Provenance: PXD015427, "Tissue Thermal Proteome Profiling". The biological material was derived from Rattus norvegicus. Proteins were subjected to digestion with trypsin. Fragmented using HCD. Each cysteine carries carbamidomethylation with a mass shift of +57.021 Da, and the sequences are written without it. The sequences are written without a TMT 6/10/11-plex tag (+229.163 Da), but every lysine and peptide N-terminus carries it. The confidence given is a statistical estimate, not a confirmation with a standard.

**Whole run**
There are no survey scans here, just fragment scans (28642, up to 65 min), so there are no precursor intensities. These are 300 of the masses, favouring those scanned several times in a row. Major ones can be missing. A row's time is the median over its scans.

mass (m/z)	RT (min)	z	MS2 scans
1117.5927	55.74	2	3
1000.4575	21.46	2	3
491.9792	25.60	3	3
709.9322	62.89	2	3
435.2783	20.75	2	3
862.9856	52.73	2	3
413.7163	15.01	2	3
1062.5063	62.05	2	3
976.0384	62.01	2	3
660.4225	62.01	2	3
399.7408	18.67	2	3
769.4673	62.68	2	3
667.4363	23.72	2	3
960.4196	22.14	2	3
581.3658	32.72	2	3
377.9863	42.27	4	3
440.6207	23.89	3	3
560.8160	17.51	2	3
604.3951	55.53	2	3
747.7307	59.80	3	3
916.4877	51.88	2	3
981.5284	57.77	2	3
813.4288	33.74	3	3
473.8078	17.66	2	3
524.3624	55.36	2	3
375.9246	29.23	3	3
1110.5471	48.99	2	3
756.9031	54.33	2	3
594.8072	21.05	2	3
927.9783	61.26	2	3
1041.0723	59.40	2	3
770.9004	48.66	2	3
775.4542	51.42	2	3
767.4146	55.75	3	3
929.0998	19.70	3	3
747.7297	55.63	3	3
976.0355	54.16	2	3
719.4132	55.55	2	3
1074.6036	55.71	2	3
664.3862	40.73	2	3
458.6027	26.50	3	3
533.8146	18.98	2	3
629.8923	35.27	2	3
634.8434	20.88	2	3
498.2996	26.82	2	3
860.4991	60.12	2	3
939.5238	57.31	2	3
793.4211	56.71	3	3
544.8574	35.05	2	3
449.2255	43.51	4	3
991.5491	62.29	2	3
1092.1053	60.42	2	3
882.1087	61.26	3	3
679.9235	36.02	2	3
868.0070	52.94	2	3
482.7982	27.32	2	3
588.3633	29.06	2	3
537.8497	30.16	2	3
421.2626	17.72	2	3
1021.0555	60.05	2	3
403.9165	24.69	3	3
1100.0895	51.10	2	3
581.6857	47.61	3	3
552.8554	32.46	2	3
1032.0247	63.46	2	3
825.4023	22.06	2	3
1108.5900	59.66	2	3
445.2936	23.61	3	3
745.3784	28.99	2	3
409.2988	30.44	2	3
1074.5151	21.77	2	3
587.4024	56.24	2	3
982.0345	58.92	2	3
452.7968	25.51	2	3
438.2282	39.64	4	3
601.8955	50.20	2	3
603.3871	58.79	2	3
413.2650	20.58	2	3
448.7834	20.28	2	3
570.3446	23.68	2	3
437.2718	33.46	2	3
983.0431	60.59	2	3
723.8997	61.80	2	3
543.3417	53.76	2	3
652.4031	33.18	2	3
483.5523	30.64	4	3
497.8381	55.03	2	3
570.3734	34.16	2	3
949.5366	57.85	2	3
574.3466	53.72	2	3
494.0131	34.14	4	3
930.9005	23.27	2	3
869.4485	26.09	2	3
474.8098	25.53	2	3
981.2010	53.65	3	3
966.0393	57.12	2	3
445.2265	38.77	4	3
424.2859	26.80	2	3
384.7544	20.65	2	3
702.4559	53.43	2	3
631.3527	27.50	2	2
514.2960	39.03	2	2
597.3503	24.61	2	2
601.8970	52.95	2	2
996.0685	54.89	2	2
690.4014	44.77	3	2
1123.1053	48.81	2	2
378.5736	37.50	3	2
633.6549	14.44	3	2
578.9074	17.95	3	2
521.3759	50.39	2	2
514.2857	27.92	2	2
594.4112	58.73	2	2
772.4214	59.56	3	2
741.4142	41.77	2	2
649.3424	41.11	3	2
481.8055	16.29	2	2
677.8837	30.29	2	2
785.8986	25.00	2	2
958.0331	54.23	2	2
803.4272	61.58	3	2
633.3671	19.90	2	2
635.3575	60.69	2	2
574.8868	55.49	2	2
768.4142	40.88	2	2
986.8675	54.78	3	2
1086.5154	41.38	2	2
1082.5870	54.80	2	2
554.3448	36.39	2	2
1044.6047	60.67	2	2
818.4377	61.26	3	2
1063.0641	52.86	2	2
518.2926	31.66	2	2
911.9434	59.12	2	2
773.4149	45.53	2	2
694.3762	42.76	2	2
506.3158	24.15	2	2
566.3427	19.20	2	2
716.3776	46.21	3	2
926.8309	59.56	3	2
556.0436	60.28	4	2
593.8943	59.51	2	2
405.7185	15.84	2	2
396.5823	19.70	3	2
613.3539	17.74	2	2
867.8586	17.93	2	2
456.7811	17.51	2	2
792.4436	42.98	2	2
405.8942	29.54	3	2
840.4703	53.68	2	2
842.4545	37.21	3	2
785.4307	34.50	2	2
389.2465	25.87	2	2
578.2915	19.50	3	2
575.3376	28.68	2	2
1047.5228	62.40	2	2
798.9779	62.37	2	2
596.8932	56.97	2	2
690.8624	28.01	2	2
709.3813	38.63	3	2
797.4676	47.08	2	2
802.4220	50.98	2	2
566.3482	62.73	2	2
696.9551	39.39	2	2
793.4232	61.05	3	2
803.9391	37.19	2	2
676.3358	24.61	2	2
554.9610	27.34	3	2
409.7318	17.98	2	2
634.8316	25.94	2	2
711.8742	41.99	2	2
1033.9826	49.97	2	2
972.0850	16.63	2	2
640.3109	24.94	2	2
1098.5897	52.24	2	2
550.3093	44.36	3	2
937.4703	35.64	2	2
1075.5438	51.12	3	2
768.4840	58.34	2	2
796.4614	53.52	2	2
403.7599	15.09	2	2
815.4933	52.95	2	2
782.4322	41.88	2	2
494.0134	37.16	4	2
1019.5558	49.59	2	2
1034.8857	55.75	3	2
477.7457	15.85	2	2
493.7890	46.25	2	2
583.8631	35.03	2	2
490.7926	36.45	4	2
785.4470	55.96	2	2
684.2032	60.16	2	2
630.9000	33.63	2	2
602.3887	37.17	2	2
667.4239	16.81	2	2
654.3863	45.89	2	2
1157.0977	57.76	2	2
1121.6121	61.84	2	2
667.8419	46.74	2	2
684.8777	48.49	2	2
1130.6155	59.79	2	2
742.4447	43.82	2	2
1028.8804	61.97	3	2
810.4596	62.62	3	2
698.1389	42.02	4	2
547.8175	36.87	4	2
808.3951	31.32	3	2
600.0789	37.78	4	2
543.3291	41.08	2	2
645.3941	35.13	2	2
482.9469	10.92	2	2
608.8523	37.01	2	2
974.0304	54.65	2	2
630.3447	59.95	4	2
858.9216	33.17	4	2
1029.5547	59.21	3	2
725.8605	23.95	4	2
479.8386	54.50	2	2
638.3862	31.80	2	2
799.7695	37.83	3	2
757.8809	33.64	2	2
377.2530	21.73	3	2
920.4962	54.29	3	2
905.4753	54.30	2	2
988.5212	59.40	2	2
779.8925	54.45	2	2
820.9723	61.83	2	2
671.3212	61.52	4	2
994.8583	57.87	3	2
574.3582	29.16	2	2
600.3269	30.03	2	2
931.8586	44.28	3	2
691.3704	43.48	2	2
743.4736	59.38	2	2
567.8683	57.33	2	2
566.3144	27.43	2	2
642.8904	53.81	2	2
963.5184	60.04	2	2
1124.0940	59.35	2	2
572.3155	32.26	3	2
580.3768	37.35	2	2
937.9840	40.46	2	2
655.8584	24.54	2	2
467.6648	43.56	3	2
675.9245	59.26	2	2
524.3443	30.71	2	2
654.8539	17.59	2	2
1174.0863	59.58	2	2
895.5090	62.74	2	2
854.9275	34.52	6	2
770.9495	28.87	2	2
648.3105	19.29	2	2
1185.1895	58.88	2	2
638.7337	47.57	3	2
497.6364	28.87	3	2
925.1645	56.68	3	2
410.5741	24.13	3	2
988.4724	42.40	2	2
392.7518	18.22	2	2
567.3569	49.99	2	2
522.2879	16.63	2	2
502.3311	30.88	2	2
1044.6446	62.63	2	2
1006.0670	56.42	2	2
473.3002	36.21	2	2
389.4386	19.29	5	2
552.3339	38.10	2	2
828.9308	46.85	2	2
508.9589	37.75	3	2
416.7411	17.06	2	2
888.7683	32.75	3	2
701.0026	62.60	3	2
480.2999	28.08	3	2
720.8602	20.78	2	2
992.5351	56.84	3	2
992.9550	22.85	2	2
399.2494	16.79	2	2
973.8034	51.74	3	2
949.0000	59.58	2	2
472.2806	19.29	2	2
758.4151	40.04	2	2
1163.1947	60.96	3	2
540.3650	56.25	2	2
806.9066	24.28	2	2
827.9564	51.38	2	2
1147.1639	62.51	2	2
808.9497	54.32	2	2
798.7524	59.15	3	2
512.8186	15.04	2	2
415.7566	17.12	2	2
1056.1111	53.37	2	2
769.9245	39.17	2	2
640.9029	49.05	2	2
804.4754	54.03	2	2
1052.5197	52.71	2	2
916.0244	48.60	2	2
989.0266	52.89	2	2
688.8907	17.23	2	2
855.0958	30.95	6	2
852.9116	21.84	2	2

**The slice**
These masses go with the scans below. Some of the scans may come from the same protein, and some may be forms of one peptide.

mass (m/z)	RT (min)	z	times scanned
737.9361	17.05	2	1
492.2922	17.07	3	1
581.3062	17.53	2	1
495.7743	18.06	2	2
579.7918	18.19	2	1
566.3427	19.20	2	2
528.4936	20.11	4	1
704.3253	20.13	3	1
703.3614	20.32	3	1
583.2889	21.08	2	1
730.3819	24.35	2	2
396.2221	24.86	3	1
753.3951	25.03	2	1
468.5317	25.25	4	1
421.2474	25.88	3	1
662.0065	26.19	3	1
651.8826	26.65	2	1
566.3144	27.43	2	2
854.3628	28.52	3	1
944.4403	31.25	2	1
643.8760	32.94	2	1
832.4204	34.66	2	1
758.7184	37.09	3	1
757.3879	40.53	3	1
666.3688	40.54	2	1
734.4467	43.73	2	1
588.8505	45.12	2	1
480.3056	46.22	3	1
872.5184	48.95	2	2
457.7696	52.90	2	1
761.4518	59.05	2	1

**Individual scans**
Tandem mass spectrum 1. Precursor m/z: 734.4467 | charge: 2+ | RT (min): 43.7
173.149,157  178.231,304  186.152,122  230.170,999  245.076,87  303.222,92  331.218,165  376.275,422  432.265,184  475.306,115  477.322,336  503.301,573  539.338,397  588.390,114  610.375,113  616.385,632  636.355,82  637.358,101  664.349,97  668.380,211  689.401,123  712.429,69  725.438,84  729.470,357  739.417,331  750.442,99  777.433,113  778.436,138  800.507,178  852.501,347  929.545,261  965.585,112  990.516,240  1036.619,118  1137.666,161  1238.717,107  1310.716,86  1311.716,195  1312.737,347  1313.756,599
Annotated peaks: 376.28: y1, 539.34: y2, 668.38: y3, 739.42: y4, 852.50: y5, 965.59: y6, 1036.62: y7, 1137.67: y8, 331.22: b1, 432.27: b2, 503.30: b3, 616.39: b4, 729.47: b5, 800.51: b6, 929.55: b7, 303.22: a1, 475.31: a3, 588.39: a4, 725.44: prec-H2O++, 230.17: cleaved tag
Putative IDs:
- TTAIIAEYK (0.99)
Source protein: RAB GTPase activating protein 1-like (Rabgap1l, A0A8I6AXS5)

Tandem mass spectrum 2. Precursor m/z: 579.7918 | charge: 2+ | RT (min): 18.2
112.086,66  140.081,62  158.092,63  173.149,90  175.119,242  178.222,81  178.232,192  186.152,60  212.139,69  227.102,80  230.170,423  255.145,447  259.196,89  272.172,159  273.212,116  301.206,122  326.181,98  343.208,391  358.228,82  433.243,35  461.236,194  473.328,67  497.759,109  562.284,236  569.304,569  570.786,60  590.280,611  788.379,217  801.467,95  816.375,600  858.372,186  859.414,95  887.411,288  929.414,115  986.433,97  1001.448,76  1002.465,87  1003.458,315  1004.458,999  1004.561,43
Annotated peaks: 175.12: y1, 272.17: y2, 343.21: y3, 569.30: y5, 858.37: y7, 301.21: b1, 461.24: b2, 590.28: b3, 816.38: b5, 887.41: b6, 158.09: y1-NH3, 255.15: y2-NH3, 326.18: y3-NH3, 273.21: a1, 433.24: a2, 562.28: a3, 788.38: a5, 859.41: a6, 570.79: prec-H2O++, 227.10: int(EP), 112.09: immonium R-NH3, 230.17: cleaved tag
Putative IDs:
- ACEPEAPR (0.99)
Source protein: SUPT20H like 2 (Supt20hl2, A0A8I6AQ58)

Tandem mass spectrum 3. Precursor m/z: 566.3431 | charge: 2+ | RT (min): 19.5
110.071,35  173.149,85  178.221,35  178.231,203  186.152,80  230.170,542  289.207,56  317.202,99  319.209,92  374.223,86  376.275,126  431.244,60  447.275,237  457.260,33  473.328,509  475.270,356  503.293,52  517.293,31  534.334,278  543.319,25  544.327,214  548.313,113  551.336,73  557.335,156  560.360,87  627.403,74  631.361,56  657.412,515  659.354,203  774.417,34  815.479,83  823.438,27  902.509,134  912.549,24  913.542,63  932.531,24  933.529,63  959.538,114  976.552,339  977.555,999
Annotated peaks: 376.28: y1, 473.33: y2, 560.36: y3, 657.41: y4, 815.48: y6, 317.20: b1, 374.22: b2, 475.27: b3, 659.35: b5, 457.26: b3-H2O, 289.21: a1, 447.28: a3, 631.36: a5, 557.34: prec-H2O++, 230.17: cleaved tag
Putative IDs:
- SGTPSPK (0.95)
Source protein: Fibronectin type III and SPRY domain containing 1-like (Fsd1l, A0A0G2JZ60)

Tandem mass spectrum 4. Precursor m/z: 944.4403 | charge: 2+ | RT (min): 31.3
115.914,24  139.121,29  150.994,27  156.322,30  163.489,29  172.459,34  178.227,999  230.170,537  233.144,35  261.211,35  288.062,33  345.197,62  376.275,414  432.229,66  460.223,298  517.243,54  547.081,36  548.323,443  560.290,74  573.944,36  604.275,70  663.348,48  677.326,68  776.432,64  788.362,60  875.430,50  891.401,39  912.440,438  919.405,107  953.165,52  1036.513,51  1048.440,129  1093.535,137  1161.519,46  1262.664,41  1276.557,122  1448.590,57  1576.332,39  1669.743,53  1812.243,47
Annotated peaks: 376.28: y1, 548.32: y3, 663.35: y4, 776.43: y5, 1036.51: y7, 345.20: b1, 460.22: b2, 517.24: b3, 604.28: b4, 788.36: b6-CH4SO, 919.41: b7-CH4SO, 1048.44: b8-CH4SO, 1161.52: b9-CH4SO, 1276.56: b10-CH4SO, 1448.59: b12-CH4SO, 432.23: a2, 912.44: prec-CH4SO++, 230.17: cleaved tag
Putative IDs:
- DDGSTM(ox)MEIDGDK (0.95)
Source protein: Actin-like protein 6A (Actl6a, Q4KM87)

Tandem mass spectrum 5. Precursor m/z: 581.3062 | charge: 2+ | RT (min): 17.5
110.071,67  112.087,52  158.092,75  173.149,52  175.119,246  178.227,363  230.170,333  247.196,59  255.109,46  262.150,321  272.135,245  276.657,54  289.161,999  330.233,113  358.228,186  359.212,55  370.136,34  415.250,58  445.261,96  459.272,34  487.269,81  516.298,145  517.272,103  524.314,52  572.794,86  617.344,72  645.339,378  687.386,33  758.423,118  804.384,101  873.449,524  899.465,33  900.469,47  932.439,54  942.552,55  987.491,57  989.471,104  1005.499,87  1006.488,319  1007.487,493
Annotated peaks: 175.12: y1, 289.16: y2, 517.27: y4, 804.38: y7, 358.23: b1, 445.26: b2, 516.30: b3, 645.34: b4, 758.42: b5, 873.45: b6, 987.49: b7, 158.09: y1-NH3, 272.14: y2-NH3, 330.23: a1, 617.34: a4, 572.79: prec-NH3++, 112.09: immonium R-NH3, 230.17: cleaved tag
Putative IDs:
- QSAELDNR (0.99)
Source protein: RUN and FYVE domain containing 3 (Rufy3, A0A8I6ARF6)

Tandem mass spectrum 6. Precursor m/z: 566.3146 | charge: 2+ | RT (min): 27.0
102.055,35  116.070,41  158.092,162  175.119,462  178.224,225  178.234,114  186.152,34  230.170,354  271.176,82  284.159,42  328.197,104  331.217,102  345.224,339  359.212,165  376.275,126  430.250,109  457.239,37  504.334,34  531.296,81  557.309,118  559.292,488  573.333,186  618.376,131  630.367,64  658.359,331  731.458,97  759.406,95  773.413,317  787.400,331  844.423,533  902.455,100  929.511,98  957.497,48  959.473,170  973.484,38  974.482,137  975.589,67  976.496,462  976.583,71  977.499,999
Annotated peaks: 175.12: y1, 345.22: y3, 573.33: y5, 773.41: y7, 359.21: b1, 430.25: b2, 559.29: b3, 658.36: b4, 787.40: b5, 844.42: b6, 158.09: y1-NH3, 271.18: y2-NH3, 328.20: y3-NH3, 457.24: y4-NH3, 331.22: a1, 531.30: a3, 630.37: a4, 759.41: a5, 557.31: prec-H2O++, 102.06: immonium E, 230.17: cleaved tag
Putative IDs:
- EAEVEGLR (0.99)
Source protein: SUPT20H like 2 (Supt20hl2, A0A8I6AQ58)

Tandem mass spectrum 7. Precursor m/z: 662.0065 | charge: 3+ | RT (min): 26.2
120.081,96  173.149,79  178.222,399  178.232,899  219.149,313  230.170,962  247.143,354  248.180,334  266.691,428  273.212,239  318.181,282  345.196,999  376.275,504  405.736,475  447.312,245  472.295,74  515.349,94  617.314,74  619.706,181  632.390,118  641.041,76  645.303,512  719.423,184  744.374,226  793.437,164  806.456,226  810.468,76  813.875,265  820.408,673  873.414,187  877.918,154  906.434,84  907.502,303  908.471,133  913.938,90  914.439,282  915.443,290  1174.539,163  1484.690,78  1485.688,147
Annotated peaks: 376.28: y1, 266.69: y2++, 810.47: y4, 405.74: y4++, 820.41: y13++, 345.20: b1, 645.30: b5, 744.37: b6, 873.41: b7, 1174.54: b10, 515.35: y2-NH3, 793.44: y4-NH3, 908.47: y5-NH3, 230.17: cleaved tag
Putative IDs:
- N(deam)GGGEVESVDYDRK (0.99)
Source protein: N-myc (and STAT) interactor (Nmi, A0ABK0L347)

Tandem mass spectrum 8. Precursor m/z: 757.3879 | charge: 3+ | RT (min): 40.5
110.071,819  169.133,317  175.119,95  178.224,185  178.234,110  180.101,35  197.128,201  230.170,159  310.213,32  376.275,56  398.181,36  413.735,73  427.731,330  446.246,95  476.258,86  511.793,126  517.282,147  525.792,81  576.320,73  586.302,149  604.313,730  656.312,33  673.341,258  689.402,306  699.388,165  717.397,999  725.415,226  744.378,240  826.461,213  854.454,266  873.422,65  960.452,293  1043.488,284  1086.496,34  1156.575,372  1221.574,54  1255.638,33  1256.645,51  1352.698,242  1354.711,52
Annotated peaks: 175.12: y1, 673.34: y5, 744.38: y6, 873.42: y7, 960.45: y8, 446.25: b2, 517.28: b3, 604.31: b4, 717.40: b5, 854.45: b6, 427.73: b6++, 476.26: b7++, 525.79: b8++, 656.31: y5-NH3, 1043.49: y9-CH4SO, 1156.58: y10-CH4SO, 1255.64: y11-CH4SO, 1352.70: y12-CH4SO, 586.30: b4-H2O, 699.39: b5-H2O, 576.32: a4, 689.40: a5, 826.46: a6, 169.13: int(PV-CO), 197.13: int(PV), 310.21: int(PVL), 398.18: int(PWN), 110.07: immonium H, 230.17: cleaved tag, 1256.65: y11-CH4SO isotope
Putative IDs:
- SEASLHPVLM(ox)SEAPWNTR (0.99)
Source protein: Actin-like protein 6A (Actl6a, Q4KM87)

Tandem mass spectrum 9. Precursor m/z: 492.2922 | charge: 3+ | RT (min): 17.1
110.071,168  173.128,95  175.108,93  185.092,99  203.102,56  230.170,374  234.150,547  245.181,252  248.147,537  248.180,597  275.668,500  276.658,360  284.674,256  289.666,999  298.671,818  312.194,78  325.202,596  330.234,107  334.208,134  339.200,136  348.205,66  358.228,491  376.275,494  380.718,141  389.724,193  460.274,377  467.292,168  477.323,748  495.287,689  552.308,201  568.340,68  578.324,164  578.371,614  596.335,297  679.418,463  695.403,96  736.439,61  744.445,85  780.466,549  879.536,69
Annotated peaks: 376.28: y1, 477.32: y2, 578.37: y3, 679.42: y4, 780.47: y5, 879.54: y6, 358.23: b1, 495.29: b2, 248.15: b2++, 596.34: b3, 298.67: b3++, 695.40: b4, 348.21: b4++, 578.32: b3-H2O, 289.67: b3-H2O++, 339.20: b4-H2O++, 389.72: b5-H2O++, 330.23: a1, 467.29: a2, 568.34: a3, 175.11: int(TT-CO), 185.09: int(TT-H2O), 203.10: int(TT), 110.07: immonium H, 230.17: cleaved tag
Putative IDs:
- QHTVTTTTK (0.99)
Source protein: Major prion protein (Prnp, P13852)

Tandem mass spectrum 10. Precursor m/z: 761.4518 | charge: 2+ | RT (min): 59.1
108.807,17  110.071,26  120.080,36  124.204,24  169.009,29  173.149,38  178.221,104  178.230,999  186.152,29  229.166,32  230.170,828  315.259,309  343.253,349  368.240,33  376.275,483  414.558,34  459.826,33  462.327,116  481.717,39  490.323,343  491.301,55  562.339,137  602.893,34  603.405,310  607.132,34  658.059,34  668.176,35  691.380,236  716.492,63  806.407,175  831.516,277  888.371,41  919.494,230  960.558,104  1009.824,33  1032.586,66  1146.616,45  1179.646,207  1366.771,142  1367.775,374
Annotated peaks: 376.28: y1, 491.30: y2, 562.34: y3, 691.38: y4, 806.41: y5, 919.49: y6, 1032.59: y7, 1179.65: y8, 343.25: b1, 490.32: b2, 603.41: b3, 716.49: b4, 831.52: b5, 960.56: b6, 1146.62: b8, 315.26: a1, 462.33: a2, 120.08: immonium F, 230.17: cleaved tag
Putative IDs:
- LFILDEADK (0.99)
Source protein: Probable ATP-dependent RNA helicase DDX20 (Ddx20, F1MAM8)

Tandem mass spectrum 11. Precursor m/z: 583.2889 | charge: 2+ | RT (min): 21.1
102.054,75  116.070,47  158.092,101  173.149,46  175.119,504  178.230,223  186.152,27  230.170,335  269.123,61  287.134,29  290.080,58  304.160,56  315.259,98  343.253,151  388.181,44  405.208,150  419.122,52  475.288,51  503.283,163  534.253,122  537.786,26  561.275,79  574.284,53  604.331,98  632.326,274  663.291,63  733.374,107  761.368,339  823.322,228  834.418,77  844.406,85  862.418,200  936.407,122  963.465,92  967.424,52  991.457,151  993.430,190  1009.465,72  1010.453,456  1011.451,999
Annotated peaks: 175.12: y1, 304.16: y2, 405.21: y3, 534.25: y4, 663.29: y5, 823.32: y6, 343.25: b1, 503.28: b2, 632.33: b3, 761.37: b4, 862.42: b5, 991.46: b6, 158.09: y1-NH3, 287.13: y2-NH3, 388.18: y3-NH3, 844.41: b5-H2O, 315.26: a1, 475.29: a2, 604.33: a3, 733.37: a4, 834.42: a5, 963.47: a6, 574.28: prec-H2O++, 290.08: int(CE), 419.12: int(CEE), 102.05: immonium E, 230.17: cleaved tag
Putative IDs:
- LCEETER (0.99)
Source protein: Dynamin-3 (Dnm3, Q08877)

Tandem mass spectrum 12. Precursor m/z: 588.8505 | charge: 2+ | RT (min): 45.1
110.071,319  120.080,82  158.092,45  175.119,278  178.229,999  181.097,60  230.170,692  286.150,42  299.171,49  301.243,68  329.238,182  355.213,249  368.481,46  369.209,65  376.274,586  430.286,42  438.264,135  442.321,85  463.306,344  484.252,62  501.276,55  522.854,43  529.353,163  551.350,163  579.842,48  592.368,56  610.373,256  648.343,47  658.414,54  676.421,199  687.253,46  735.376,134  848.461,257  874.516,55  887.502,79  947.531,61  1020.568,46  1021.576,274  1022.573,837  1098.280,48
Annotated peaks: 175.12: y1, 501.28: y5, 648.34: y6, 735.38: y7, 848.46: y8, 329.24: b1, 442.32: b2, 529.35: b3, 676.42: b4, 874.52: b6, 158.09: y1-NH3, 286.15: y3-NH3, 484.25: y5-NH3, 658.41: b4-H2O, 301.24: a1, 579.84: prec-H2O++, 120.08: immonium F, 230.17: cleaved tag
Putative IDs:
- VLSFPTGAR (0.99)
Source protein: SUPT20H like 2 (Supt20hl2, A0A8I6AQ58)

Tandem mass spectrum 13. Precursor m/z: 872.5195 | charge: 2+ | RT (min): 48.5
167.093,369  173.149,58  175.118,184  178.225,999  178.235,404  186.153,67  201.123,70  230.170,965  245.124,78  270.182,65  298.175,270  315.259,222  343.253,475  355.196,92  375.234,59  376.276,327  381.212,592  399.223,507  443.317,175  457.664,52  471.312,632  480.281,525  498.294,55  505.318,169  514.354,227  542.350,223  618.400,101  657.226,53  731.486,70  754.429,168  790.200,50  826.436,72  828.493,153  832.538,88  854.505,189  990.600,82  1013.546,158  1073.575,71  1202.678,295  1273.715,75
Annotated peaks: 376.28: y1, 505.32: y2, 618.40: y3, 731.49: y4, 832.54: y5, 990.60: y7, 1202.68: y9, 1273.72: y10, 343.25: b1, 471.31: b2, 542.35: b3, 754.43: b5, 1013.55: b8, 315.26: a1, 443.32: a2, 514.35: a3, 230.17: cleaved tag
Putative IDs:
- LQAPDSATLLEK (0.99)
Source protein: PHD finger protein 23 (Phf23, A0A8I5ZRG2)

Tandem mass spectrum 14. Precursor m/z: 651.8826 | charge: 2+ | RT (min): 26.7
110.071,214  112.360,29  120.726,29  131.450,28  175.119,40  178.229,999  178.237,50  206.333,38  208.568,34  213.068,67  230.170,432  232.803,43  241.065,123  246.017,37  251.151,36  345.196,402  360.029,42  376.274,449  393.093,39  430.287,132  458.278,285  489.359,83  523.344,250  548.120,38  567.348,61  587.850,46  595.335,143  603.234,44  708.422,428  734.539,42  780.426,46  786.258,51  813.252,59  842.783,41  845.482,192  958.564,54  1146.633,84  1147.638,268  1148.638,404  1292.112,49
Annotated peaks: 376.27: y1, 523.34: y2, 708.42: y4, 845.48: y5, 958.56: y6, 345.20: b1, 458.28: b2, 595.34: b3, 430.29: a2, 567.35: a3, 251.15: int(IH), 110.07: immonium H, 230.17: cleaved tag
Putative IDs:
- DIHGQFK (0.95)
Source protein: Protein transport protein SEC23 (Sec23a, F7F6X6)

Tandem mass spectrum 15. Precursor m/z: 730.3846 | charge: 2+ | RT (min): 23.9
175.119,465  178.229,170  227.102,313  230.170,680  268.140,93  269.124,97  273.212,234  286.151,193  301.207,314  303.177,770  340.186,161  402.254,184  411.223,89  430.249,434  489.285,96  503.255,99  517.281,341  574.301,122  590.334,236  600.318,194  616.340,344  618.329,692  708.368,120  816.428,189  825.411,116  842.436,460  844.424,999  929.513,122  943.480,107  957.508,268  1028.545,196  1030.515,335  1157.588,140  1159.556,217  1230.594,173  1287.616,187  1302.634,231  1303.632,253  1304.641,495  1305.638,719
Annotated peaks: 175.12: y1, 303.18: y2, 503.26: y4, 616.34: y5, 842.44: y7, 943.48: y8, 1030.52: y9, 1159.56: y10, 301.21: b1, 430.25: b2, 517.28: b3, 618.33: b4, 844.42: b6, 957.51: b7, 1028.55: b8, 1157.59: b9, 286.15: y2-NH3, 825.41: y7-NH3, 600.32: b4-H2O, 273.21: a1, 402.25: a2, 489.29: a3, 590.33: a4, 816.43: a6, 929.51: a7, 227.10: int(PE), 340.19: int(PEI), 411.22: int(PEIA), 230.17: cleaved tag
Putative IDs:
- AESTPEIAEQR (0.99)
Source protein: COP9 signalosome complex subunit 1 (Gps1, P97834)

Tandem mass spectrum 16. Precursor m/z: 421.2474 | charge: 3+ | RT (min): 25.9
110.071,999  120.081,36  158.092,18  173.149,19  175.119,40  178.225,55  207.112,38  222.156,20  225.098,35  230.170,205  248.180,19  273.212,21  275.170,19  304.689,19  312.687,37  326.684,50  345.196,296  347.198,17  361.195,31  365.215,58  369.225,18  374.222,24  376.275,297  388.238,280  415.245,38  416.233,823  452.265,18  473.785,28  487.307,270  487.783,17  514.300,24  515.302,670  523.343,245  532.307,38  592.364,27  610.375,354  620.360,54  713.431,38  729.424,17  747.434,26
Annotated peaks: 376.28: y1, 523.34: y2, 610.38: y3, 747.43: y4, 374.22: y4++, 345.20: b1, 416.23: b2, 515.30: b3, 326.68: b4++, 592.36: y3-H2O, 729.42: y4-H2O, 365.22: y4-H2O++, 361.20: b5-H2O++, 388.24: a2, 487.31: a3, 415.25: prec-H2O+++, 225.10: int(HS), 110.07: immonium H, 120.08: immonium F, 230.17: cleaved tag
Putative IDs:
- DAVHSFK (0.99)
Source protein: DDHD domain containing 1 (Ddhd1, F7FIA6)

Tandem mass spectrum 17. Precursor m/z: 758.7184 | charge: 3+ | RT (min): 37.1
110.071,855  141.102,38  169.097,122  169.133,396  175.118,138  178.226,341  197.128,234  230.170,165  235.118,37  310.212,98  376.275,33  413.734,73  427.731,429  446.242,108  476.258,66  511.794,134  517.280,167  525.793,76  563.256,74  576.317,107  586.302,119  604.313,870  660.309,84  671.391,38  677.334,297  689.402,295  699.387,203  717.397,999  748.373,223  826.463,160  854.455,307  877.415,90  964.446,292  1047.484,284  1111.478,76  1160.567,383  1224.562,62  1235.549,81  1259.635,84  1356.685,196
Compared with scan 8, the neutral mass is about 3.99 Da heavier. Recurring here: scan 8's b3, b4, b5, b6, b6++, b7++, b8++ and y1. Shifted by that mass: scan 8's y5 to 677.33, y6 to 748.37, y7 to 877.42, y8 to 964.45.
Annotated peaks: 175.12: y1, 677.33: y5, 748.37: y6, 877.42: y7, 964.45: y8, 1111.48: y9, 1224.56: y10, 446.24: b2, 517.28: b3, 604.31: b4, 717.40: b5, 854.46: b6, 427.73: b6++, 476.26: b7++, 525.79: b8++, 563.26: y4-NH3, 660.31: y5-NH3, 1047.48: y9-CH4SO, 1160.57: y10-CH4SO, 1259.64: y11-CH4SO, 1356.69: y12-CH4SO, 586.30: b4-H2O, 699.39: b5-H2O, 576.32: a4, 689.40: a5, 826.46: a6, 141.10: int(AP-CO), 169.10: int(AP), 169.13: int(PV-CO), 197.13: int(PV), 235.12: int(HP), 310.21: int(PVL), 110.07: immonium H, 230.17: cleaved tag
Putative IDs:
- SEASLHPVLM(ox)SEAPW(kyn)NTR (0.85)
- something else (0.15)
Source protein: Actin-like protein 6A (Actl6a, Q4KM87)

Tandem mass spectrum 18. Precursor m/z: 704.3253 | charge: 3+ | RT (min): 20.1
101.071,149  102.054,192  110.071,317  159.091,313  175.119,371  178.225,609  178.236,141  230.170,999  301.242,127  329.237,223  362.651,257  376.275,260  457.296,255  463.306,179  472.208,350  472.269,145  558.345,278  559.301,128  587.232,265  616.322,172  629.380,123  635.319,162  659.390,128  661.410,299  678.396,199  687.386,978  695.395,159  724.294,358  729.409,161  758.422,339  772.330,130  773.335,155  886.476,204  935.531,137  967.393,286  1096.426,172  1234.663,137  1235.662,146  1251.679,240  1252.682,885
Annotated peaks: 175.12: y1, 472.21: y3, 587.23: y4, 724.29: y5, 362.65: y5++, 967.39: y7, 1096.43: y8, 329.24: b1, 457.30: b2, 558.35: b3, 687.39: b4, 758.42: b5, 886.48: b6, 301.24: a1, 659.39: a4, 101.07: immonium Q, 102.05: immonium E, 110.07: immonium H, 159.09: immonium W, 230.17: cleaved tag
Putative IDs:
- VQTEAQEEGWHDCHR (0.99)
Source protein: Probable ATP-dependent RNA helicase DDX20 (Ddx20, F1MAM8)

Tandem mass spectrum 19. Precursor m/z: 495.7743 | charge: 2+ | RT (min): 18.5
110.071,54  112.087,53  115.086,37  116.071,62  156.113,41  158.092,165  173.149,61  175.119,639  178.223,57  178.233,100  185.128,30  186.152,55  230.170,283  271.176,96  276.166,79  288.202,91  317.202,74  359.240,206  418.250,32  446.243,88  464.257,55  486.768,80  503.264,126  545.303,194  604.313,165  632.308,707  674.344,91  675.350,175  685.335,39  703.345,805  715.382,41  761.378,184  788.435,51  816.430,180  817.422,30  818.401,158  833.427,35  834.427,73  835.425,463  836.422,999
Annotated peaks: 175.12: y1, 288.20: y2, 359.24: y3, 545.30: y5, 674.34: y6, 317.20: b1, 446.24: b2, 503.26: b3, 632.31: b4, 703.35: b5, 816.43: b6, 158.09: y1-NH3, 271.18: y2-NH3, 685.34: b5-H2O, 418.25: a2, 604.31: a4, 675.35: a5, 788.44: a6, 486.77: prec-H2O++, 185.13: int(AL), 112.09: immonium R-NH3, 230.17: cleaved tag
Putative IDs:
- SEGEALR (0.85)
- something else (0.15)
Source protein: RAB GTPase activating protein 1-like (Rabgap1l, A0A8I6AXS5)

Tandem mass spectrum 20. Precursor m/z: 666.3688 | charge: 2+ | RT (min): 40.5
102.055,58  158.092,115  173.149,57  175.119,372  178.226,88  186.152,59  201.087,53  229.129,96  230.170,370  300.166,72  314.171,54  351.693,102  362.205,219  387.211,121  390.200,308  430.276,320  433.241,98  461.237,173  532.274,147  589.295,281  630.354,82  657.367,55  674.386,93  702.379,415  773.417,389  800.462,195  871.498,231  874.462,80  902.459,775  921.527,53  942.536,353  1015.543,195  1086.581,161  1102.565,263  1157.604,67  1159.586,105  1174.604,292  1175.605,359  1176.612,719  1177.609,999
Annotated peaks: 175.12: y1, 430.28: y4, 630.35: y6, 800.46: y8, 871.50: y9, 942.54: y10, 390.20: b1, 461.24: b2, 532.27: b3, 589.30: b4, 702.38: b5, 773.42: b6, 902.46: b7, 1015.54: b8, 1086.58: b9, 158.09: y1-NH3, 229.13: y2-NH3, 300.17: y3-NH3, 362.21: a1, 433.24: a2, 674.39: a5, 874.46: a7, 657.37: prec-H2O++, 201.09: int(AE), 314.17: int(LAE), 102.06: immonium E, 230.17: cleaved tag
Putative IDs:
- CAAGLAELAAR (0.99)
Source protein: COP9 signalosome complex subunit 1 (Gps1, P97834)

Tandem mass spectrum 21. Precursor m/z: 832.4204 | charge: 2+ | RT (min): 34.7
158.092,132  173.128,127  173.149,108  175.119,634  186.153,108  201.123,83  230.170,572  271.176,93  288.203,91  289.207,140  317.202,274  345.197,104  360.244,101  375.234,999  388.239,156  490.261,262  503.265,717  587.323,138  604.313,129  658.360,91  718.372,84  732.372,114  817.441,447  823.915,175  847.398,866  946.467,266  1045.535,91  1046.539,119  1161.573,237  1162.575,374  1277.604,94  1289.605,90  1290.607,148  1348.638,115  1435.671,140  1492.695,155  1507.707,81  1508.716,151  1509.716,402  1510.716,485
Annotated peaks: 175.12: y1, 288.20: y2, 375.23: y3, 490.26: y4, 718.37: y6, 817.44: y7, 1161.57: y10, 317.20: b1, 388.24: b2, 503.27: b3, 604.31: b4, 732.37: b5, 847.40: b6, 946.47: b7, 1045.54: b8, 1289.61: b10, 158.09: y1-NH3, 271.18: y2-NH3, 289.21: a1, 360.24: a2, 173.13: int(SL-CO), 201.12: int(SL), 230.17: cleaved tag, 1046.54: b8 isotope
Putative IDs:
- SADTQDVVEDSLR (0.99)
Source protein: Thioredoxin-related transmembrane protein 4 (Tmx4, G3V912)

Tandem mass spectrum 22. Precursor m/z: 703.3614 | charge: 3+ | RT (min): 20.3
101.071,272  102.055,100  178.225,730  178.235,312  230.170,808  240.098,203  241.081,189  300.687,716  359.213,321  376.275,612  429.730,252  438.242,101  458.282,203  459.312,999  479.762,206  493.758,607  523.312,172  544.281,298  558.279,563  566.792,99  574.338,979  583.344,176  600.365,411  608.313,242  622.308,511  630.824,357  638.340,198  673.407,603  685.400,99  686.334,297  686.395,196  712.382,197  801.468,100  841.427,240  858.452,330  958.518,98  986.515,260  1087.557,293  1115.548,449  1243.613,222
Annotated peaks: 376.28: y1, 523.31: y2, 638.34: y3, 600.37: b3, 300.69: b3++, 858.45: b5, 429.73: b5++, 986.52: b6, 493.76: b6++, 1115.55: b7, 558.28: b7++, 1243.61: b8, 622.31: b8++, 686.33: b9++, 459.31: y2-CH4SO, 574.34: y3-CH4SO, 673.41: y4-CH4SO, 801.47: y5-CH4SO, 583.34: b3-NH3, 712.38: b4-NH3, 841.43: b5-NH3, 958.52: a6, 1087.56: a7, 101.07: immonium Q, 102.06: immonium E, 230.17: cleaved tag
Putative IDs:
- RVDEEQEQQVDM(ox)K (0.99)
Source protein: Alpha-mannosidase (Man2a2, A0A0G2JWG1)

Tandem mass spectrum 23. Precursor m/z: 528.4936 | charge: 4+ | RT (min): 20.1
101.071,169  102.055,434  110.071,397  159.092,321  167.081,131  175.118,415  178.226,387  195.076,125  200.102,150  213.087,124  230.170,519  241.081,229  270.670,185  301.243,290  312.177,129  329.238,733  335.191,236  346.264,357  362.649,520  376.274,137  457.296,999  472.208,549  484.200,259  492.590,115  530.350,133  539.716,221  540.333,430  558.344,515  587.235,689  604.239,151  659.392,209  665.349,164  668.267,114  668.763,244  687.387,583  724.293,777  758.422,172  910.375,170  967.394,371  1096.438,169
The same neutral mass as scan 18, in a different charge state and at about the same time. The peaks in common include scan 18's b5, y1, y3, y4, y5, y5++, y7 and y8.
Annotated peaks: 175.12: y1, 312.18: y2, 472.21: y3, 587.24: y4, 724.29: y5, 362.65: y5++, 910.38: y6, 967.39: y7, 484.20: y7++, 1096.44: y8, 329.24: b1, 457.30: b2, 558.34: b3, 687.39: b4, 758.42: b5, 539.72: y8-H2O++, 604.24: y9-H2O++, 668.27: y10-H2O++, 668.76: y10-NH3++, 540.33: b3-H2O, 301.24: a1, 530.35: a3, 659.39: a4, 200.10: int(AQ), 101.07: immonium Q, 102.06: immonium E, 110.07: immonium H, 159.09: immonium W, 230.17: cleaved tag
Putative IDs:
- VQTEAQEEGWHDCHR (0.99)
Source protein: Probable ATP-dependent RNA helicase DDX20 (Ddx20, F1MAM8)

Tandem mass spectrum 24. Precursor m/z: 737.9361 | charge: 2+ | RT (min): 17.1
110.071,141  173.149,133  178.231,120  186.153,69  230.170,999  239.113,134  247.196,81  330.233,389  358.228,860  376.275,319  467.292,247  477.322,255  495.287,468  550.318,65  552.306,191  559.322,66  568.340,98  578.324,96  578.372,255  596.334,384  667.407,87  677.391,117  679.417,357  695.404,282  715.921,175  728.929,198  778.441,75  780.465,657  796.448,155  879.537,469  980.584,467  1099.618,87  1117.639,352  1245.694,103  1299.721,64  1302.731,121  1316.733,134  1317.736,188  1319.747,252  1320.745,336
Same neutral mass as scan 9, at another charge and at about the same time. Shared peaks include scan 9's b3, b4, y1, y2, y3, y4, y5 and y6.
Annotated peaks: 376.28: y1, 477.32: y2, 578.37: y3, 679.42: y4, 780.47: y5, 879.54: y6, 980.58: y7, 1117.64: y8, 559.32: y8++, 358.23: b1, 495.29: b2, 596.33: b3, 695.40: b4, 796.45: b5, 550.32: y8-H2O++, 578.32: b3-H2O, 677.39: b4-H2O, 778.44: b5-H2O, 330.23: a1, 467.29: a2, 568.34: a3, 667.41: a4, 728.93: prec-H2O++, 239.11: int(HT), 110.07: immonium H, 230.17: cleaved tag
Putative IDs:
- QHTVTTTTK (0.99)
Source protein: Major prion protein (Prnp, P13852)

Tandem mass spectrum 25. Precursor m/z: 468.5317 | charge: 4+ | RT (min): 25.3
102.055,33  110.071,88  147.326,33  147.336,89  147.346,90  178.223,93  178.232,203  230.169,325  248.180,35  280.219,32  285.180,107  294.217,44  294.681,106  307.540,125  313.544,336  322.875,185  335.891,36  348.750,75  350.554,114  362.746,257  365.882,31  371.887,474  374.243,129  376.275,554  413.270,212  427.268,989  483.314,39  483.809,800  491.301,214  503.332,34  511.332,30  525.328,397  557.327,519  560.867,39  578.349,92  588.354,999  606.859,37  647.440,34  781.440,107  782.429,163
Annotated peaks: 376.28: y1, 491.30: y2, 588.35: y3, 294.68: y3++, 294.22: b1++, 362.75: b2++, 427.27: b3++, 285.18: b3+++, 483.81: b4++, 322.88: b4+++, 557.33: b5++, 371.89: b5+++, 606.86: b6++, 102.06: immonium E, 110.07: immonium H, 230.17: cleaved tag
Putative IDs:
- KHEIM(ox)VAPDK (0.99)
Source protein: Dynein light chain roadblock (Dynlrb2, A6IZF5)

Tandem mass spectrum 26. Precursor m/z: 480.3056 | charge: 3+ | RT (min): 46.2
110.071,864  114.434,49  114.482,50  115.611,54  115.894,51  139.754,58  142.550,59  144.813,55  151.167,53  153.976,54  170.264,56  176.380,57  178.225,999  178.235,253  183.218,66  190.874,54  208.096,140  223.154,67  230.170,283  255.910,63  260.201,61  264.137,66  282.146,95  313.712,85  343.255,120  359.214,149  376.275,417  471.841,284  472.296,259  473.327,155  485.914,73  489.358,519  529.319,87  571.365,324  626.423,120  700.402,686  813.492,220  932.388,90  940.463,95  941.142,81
Annotated peaks: 376.28: y1, 489.36: y2, 626.42: y3, 313.71: y3++, 359.21: b1, 472.30: b2, 571.37: b3, 700.40: b4, 813.49: b5, 110.07: immonium H, 230.17: cleaved tag
Putative IDs:
- ELVELHLK (0.95)
Source protein: Remodeling and spacing factor 1 (Rsf1, D3ZGQ8)

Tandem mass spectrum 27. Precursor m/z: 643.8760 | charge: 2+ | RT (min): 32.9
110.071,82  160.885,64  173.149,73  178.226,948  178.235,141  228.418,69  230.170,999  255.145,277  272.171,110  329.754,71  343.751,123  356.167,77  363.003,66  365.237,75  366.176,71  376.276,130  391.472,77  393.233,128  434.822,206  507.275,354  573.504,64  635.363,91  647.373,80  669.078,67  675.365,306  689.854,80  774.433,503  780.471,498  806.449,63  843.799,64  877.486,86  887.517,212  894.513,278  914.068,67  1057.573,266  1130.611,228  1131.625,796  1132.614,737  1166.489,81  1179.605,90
Annotated peaks: 272.17: y2, 780.47: y7, 894.51: y8, 393.23: b1, 507.28: b2, 675.37: b4, 774.43: b5, 887.52: b6, 255.15: y2-NH3, 877.49: y8-NH3, 365.24: a1, 647.37: a4, 635.36: prec-NH3++, 230.17: cleaved tag
Putative IDs:
- YNPAVIQPR (0.99)
Source protein: Copper-transporting ATPase 1 (Atp7a, P70705)

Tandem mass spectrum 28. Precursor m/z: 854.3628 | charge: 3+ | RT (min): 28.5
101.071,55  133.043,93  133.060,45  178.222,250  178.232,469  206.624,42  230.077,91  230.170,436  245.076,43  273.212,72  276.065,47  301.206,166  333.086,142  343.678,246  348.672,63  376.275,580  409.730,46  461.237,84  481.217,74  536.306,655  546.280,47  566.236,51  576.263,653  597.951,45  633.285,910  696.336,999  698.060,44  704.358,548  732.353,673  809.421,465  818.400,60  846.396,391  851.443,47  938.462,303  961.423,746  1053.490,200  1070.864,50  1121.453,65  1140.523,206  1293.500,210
Annotated peaks: 376.28: y1, 536.31: y2, 696.34: y3, 348.67: y3++, 809.42: y4, 938.46: y5, 1053.49: y6, 1140.52: y7, 301.21: b1, 461.24: b2, 576.26: b3, 633.29: b4, 732.35: b5, 846.40: b6, 961.42: b7, 1121.45: b8, 1293.50: b10, 273.21: a1, 704.36: a5, 818.40: a6, 230.08: int(ND), 245.08: int(DE), 276.07: int(CD), 333.09: int(CDG), 101.07: immonium Q, 133.04: immonium C(cam), 230.17: cleaved tag
Putative IDs:
- ACDGVNDCGDQSDELCCK (0.99)
Source protein: Complement factor I (Cfi, Q9WUW3)

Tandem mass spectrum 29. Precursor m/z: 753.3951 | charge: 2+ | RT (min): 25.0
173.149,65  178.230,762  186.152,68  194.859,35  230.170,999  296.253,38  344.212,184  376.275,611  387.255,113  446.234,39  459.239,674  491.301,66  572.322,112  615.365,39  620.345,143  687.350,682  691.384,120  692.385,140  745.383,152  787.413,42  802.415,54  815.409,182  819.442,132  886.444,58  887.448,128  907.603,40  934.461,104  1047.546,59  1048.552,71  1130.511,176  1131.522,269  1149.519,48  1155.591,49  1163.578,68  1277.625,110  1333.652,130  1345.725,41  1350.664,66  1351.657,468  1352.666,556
Annotated peaks: 376.28: y1, 491.30: y2, 620.35: y3, 691.38: y4, 819.44: y5, 934.46: y6, 1047.55: y7, 344.21: b1, 459.24: b2, 572.32: b3, 687.35: b4, 815.41: b5, 886.44: b6, 1130.51: b8, 802.42: y5-NH3, 787.41: a5, 230.17: cleaved tag, 1048.55: y7 isotope
Putative IDs:
- NDLDQAEDK (0.99)
Source protein: RAB GTPase activating protein 1-like (Rabgap1l, A0A8I6AXS5)

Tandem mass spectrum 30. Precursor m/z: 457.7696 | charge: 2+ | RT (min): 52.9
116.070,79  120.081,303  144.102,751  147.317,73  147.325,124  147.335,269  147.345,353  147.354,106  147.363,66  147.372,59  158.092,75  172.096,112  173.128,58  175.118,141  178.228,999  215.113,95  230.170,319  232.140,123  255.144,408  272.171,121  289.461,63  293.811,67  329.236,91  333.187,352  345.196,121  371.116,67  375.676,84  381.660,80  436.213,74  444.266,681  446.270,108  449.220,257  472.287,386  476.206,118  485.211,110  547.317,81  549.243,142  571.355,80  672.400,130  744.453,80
Annotated peaks: nothing assigned
Putative IDs: none found

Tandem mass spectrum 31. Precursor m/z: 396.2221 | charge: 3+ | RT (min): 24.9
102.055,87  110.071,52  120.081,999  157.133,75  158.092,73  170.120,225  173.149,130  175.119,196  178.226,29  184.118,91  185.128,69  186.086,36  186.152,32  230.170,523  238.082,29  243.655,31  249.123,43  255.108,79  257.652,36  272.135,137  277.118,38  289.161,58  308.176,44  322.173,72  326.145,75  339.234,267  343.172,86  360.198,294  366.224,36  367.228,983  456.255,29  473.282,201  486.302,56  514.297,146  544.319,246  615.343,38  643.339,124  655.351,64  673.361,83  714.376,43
Annotated peaks: 175.12: y1, 289.16: y2, 360.20: y3, 473.28: y4, 544.32: y5, 673.36: y6, 367.23: b1, 184.12: b1++, 514.30: b2, 257.65: b2++, 643.34: b3, 322.17: b3++, 714.38: b4, 158.09: y1-NH3, 272.14: y2-NH3, 343.17: y3-NH3, 456.26: y4-NH3, 655.35: y6-H2O, 339.23: a1, 486.30: a2, 615.34: a3, 157.13: int(AL-CO), 185.13: int(AL), 186.09: int(AN), 249.12: int(FE-CO), 277.12: int(FE), 102.06: immonium E, 110.07: immonium H, 120.08: immonium F, 230.17: cleaved tag
Putative IDs:
- HFEALANR (0.99)
Source protein: Protein transport protein SEC23 (Sec23a, F7F6X6)

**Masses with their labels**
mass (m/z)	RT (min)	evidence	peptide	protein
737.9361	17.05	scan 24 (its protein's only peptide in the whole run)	QHTVTTTTK	Prnp (rests on one peptide)
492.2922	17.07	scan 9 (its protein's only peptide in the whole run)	QHTVTTTTK	Prnp (rests on one peptide)
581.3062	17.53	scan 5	QSAELDNR	Rufy3
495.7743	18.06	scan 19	SEGEALR	Rabgap1l
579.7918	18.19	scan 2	ACEPEAPR	Supt20hl2
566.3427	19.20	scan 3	SGTPSPK	Fsd1l
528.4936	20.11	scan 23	VQTEAQEEGWHDCHR	Ddx20
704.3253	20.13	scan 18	VQTEAQEEGWHDCHR	Ddx20
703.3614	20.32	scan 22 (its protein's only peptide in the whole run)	RVDEEQEQQVDM(ox)K	Man2a2 (rests on one peptide)
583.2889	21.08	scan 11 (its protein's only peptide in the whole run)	LCEETER	Dnm3 (rests on one peptide)
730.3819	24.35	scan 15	AESTPEIAEQR	Gps1
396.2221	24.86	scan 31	HFEALANR	Sec23a
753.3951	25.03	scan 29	NDLDQAEDK	Rabgap1l
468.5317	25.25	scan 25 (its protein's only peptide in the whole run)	KHEIM(ox)VAPDK	Dynlrb2 (rests on one peptide)
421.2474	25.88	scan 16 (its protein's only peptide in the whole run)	DAVHSFK	Ddhd1 (rests on one peptide)
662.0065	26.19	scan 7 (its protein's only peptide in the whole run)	N(deam)GGGEVESVDYDRK	Nmi (rests on one peptide)
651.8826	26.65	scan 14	DIHGQFK	Sec23a
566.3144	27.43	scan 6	EAEVEGLR	Supt20hl2
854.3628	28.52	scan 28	ACDGVNDCGDQSDELCCK	Cfi
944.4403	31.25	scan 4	DDGSTM(ox)MEIDGDK	Actl6a
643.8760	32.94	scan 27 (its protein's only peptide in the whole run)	YNPAVIQPR	Atp7a (rests on one peptide)
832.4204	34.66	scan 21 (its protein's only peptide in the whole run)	SADTQDVVEDSLR	Tmx4 (rests on one peptide)
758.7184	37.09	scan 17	SEASLHPVLM(ox)SEAPW(kyn)NTR	Actl6a
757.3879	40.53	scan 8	SEASLHPVLM(ox)SEAPWNTR	Actl6a
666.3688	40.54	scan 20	CAAGLAELAAR	Gps1
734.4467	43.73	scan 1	TTAIIAEYK	Rabgap1l
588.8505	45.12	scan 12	VLSFPTGAR	Supt20hl2
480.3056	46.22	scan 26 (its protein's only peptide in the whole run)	ELVELHLK	Rsf1 (rests on one peptide)
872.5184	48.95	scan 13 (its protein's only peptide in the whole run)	LQAPDSATLLEK	Phf23 (rests on one peptide)
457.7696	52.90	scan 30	unknown	-
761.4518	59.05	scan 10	LFILDEADK	Ddx20

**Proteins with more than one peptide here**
- Scans 1, 19 and 29: 3 peptides of RAB GTPase activating protein 1-like (Rabgap1l, A0A8I6AXS5). These scans cover residues 147-153, 844-852 and 902-910 of its 1051 residues.
- Scans 2, 6 and 12: 3 peptides of SUPT20H like 2 (Supt20hl2, A0A8I6AQ58). These scans cover residues 51-58, 341-348 and 607-615 of its 897 residues.
- Scans 4, 8 and 17: 2 peptides of Actin-like protein 6A (Actl6a, Q4KM87). These scans cover residues 48-60 and 113-130 of its 429 residues.
- Scans 10, 18 and 23: 2 peptides of Probable ATP-dependent RNA helicase DDX20 (Ddx20, F1MAM8). These scans cover residues 207-215 and 746-760 of its 824 residues.
- Scans 14 and 31: 2 peptides of Protein transport protein SEC23 (Sec23a, F7F6X6). These scans cover residues 330-337 and 393-399 of its 765 residues.
- Scans 15 and 20: 2 peptides of COP9 signalosome complex subunit 1 (Gps1, P97834). These scans cover residues 205-215 and 231-241 of its 471 residues.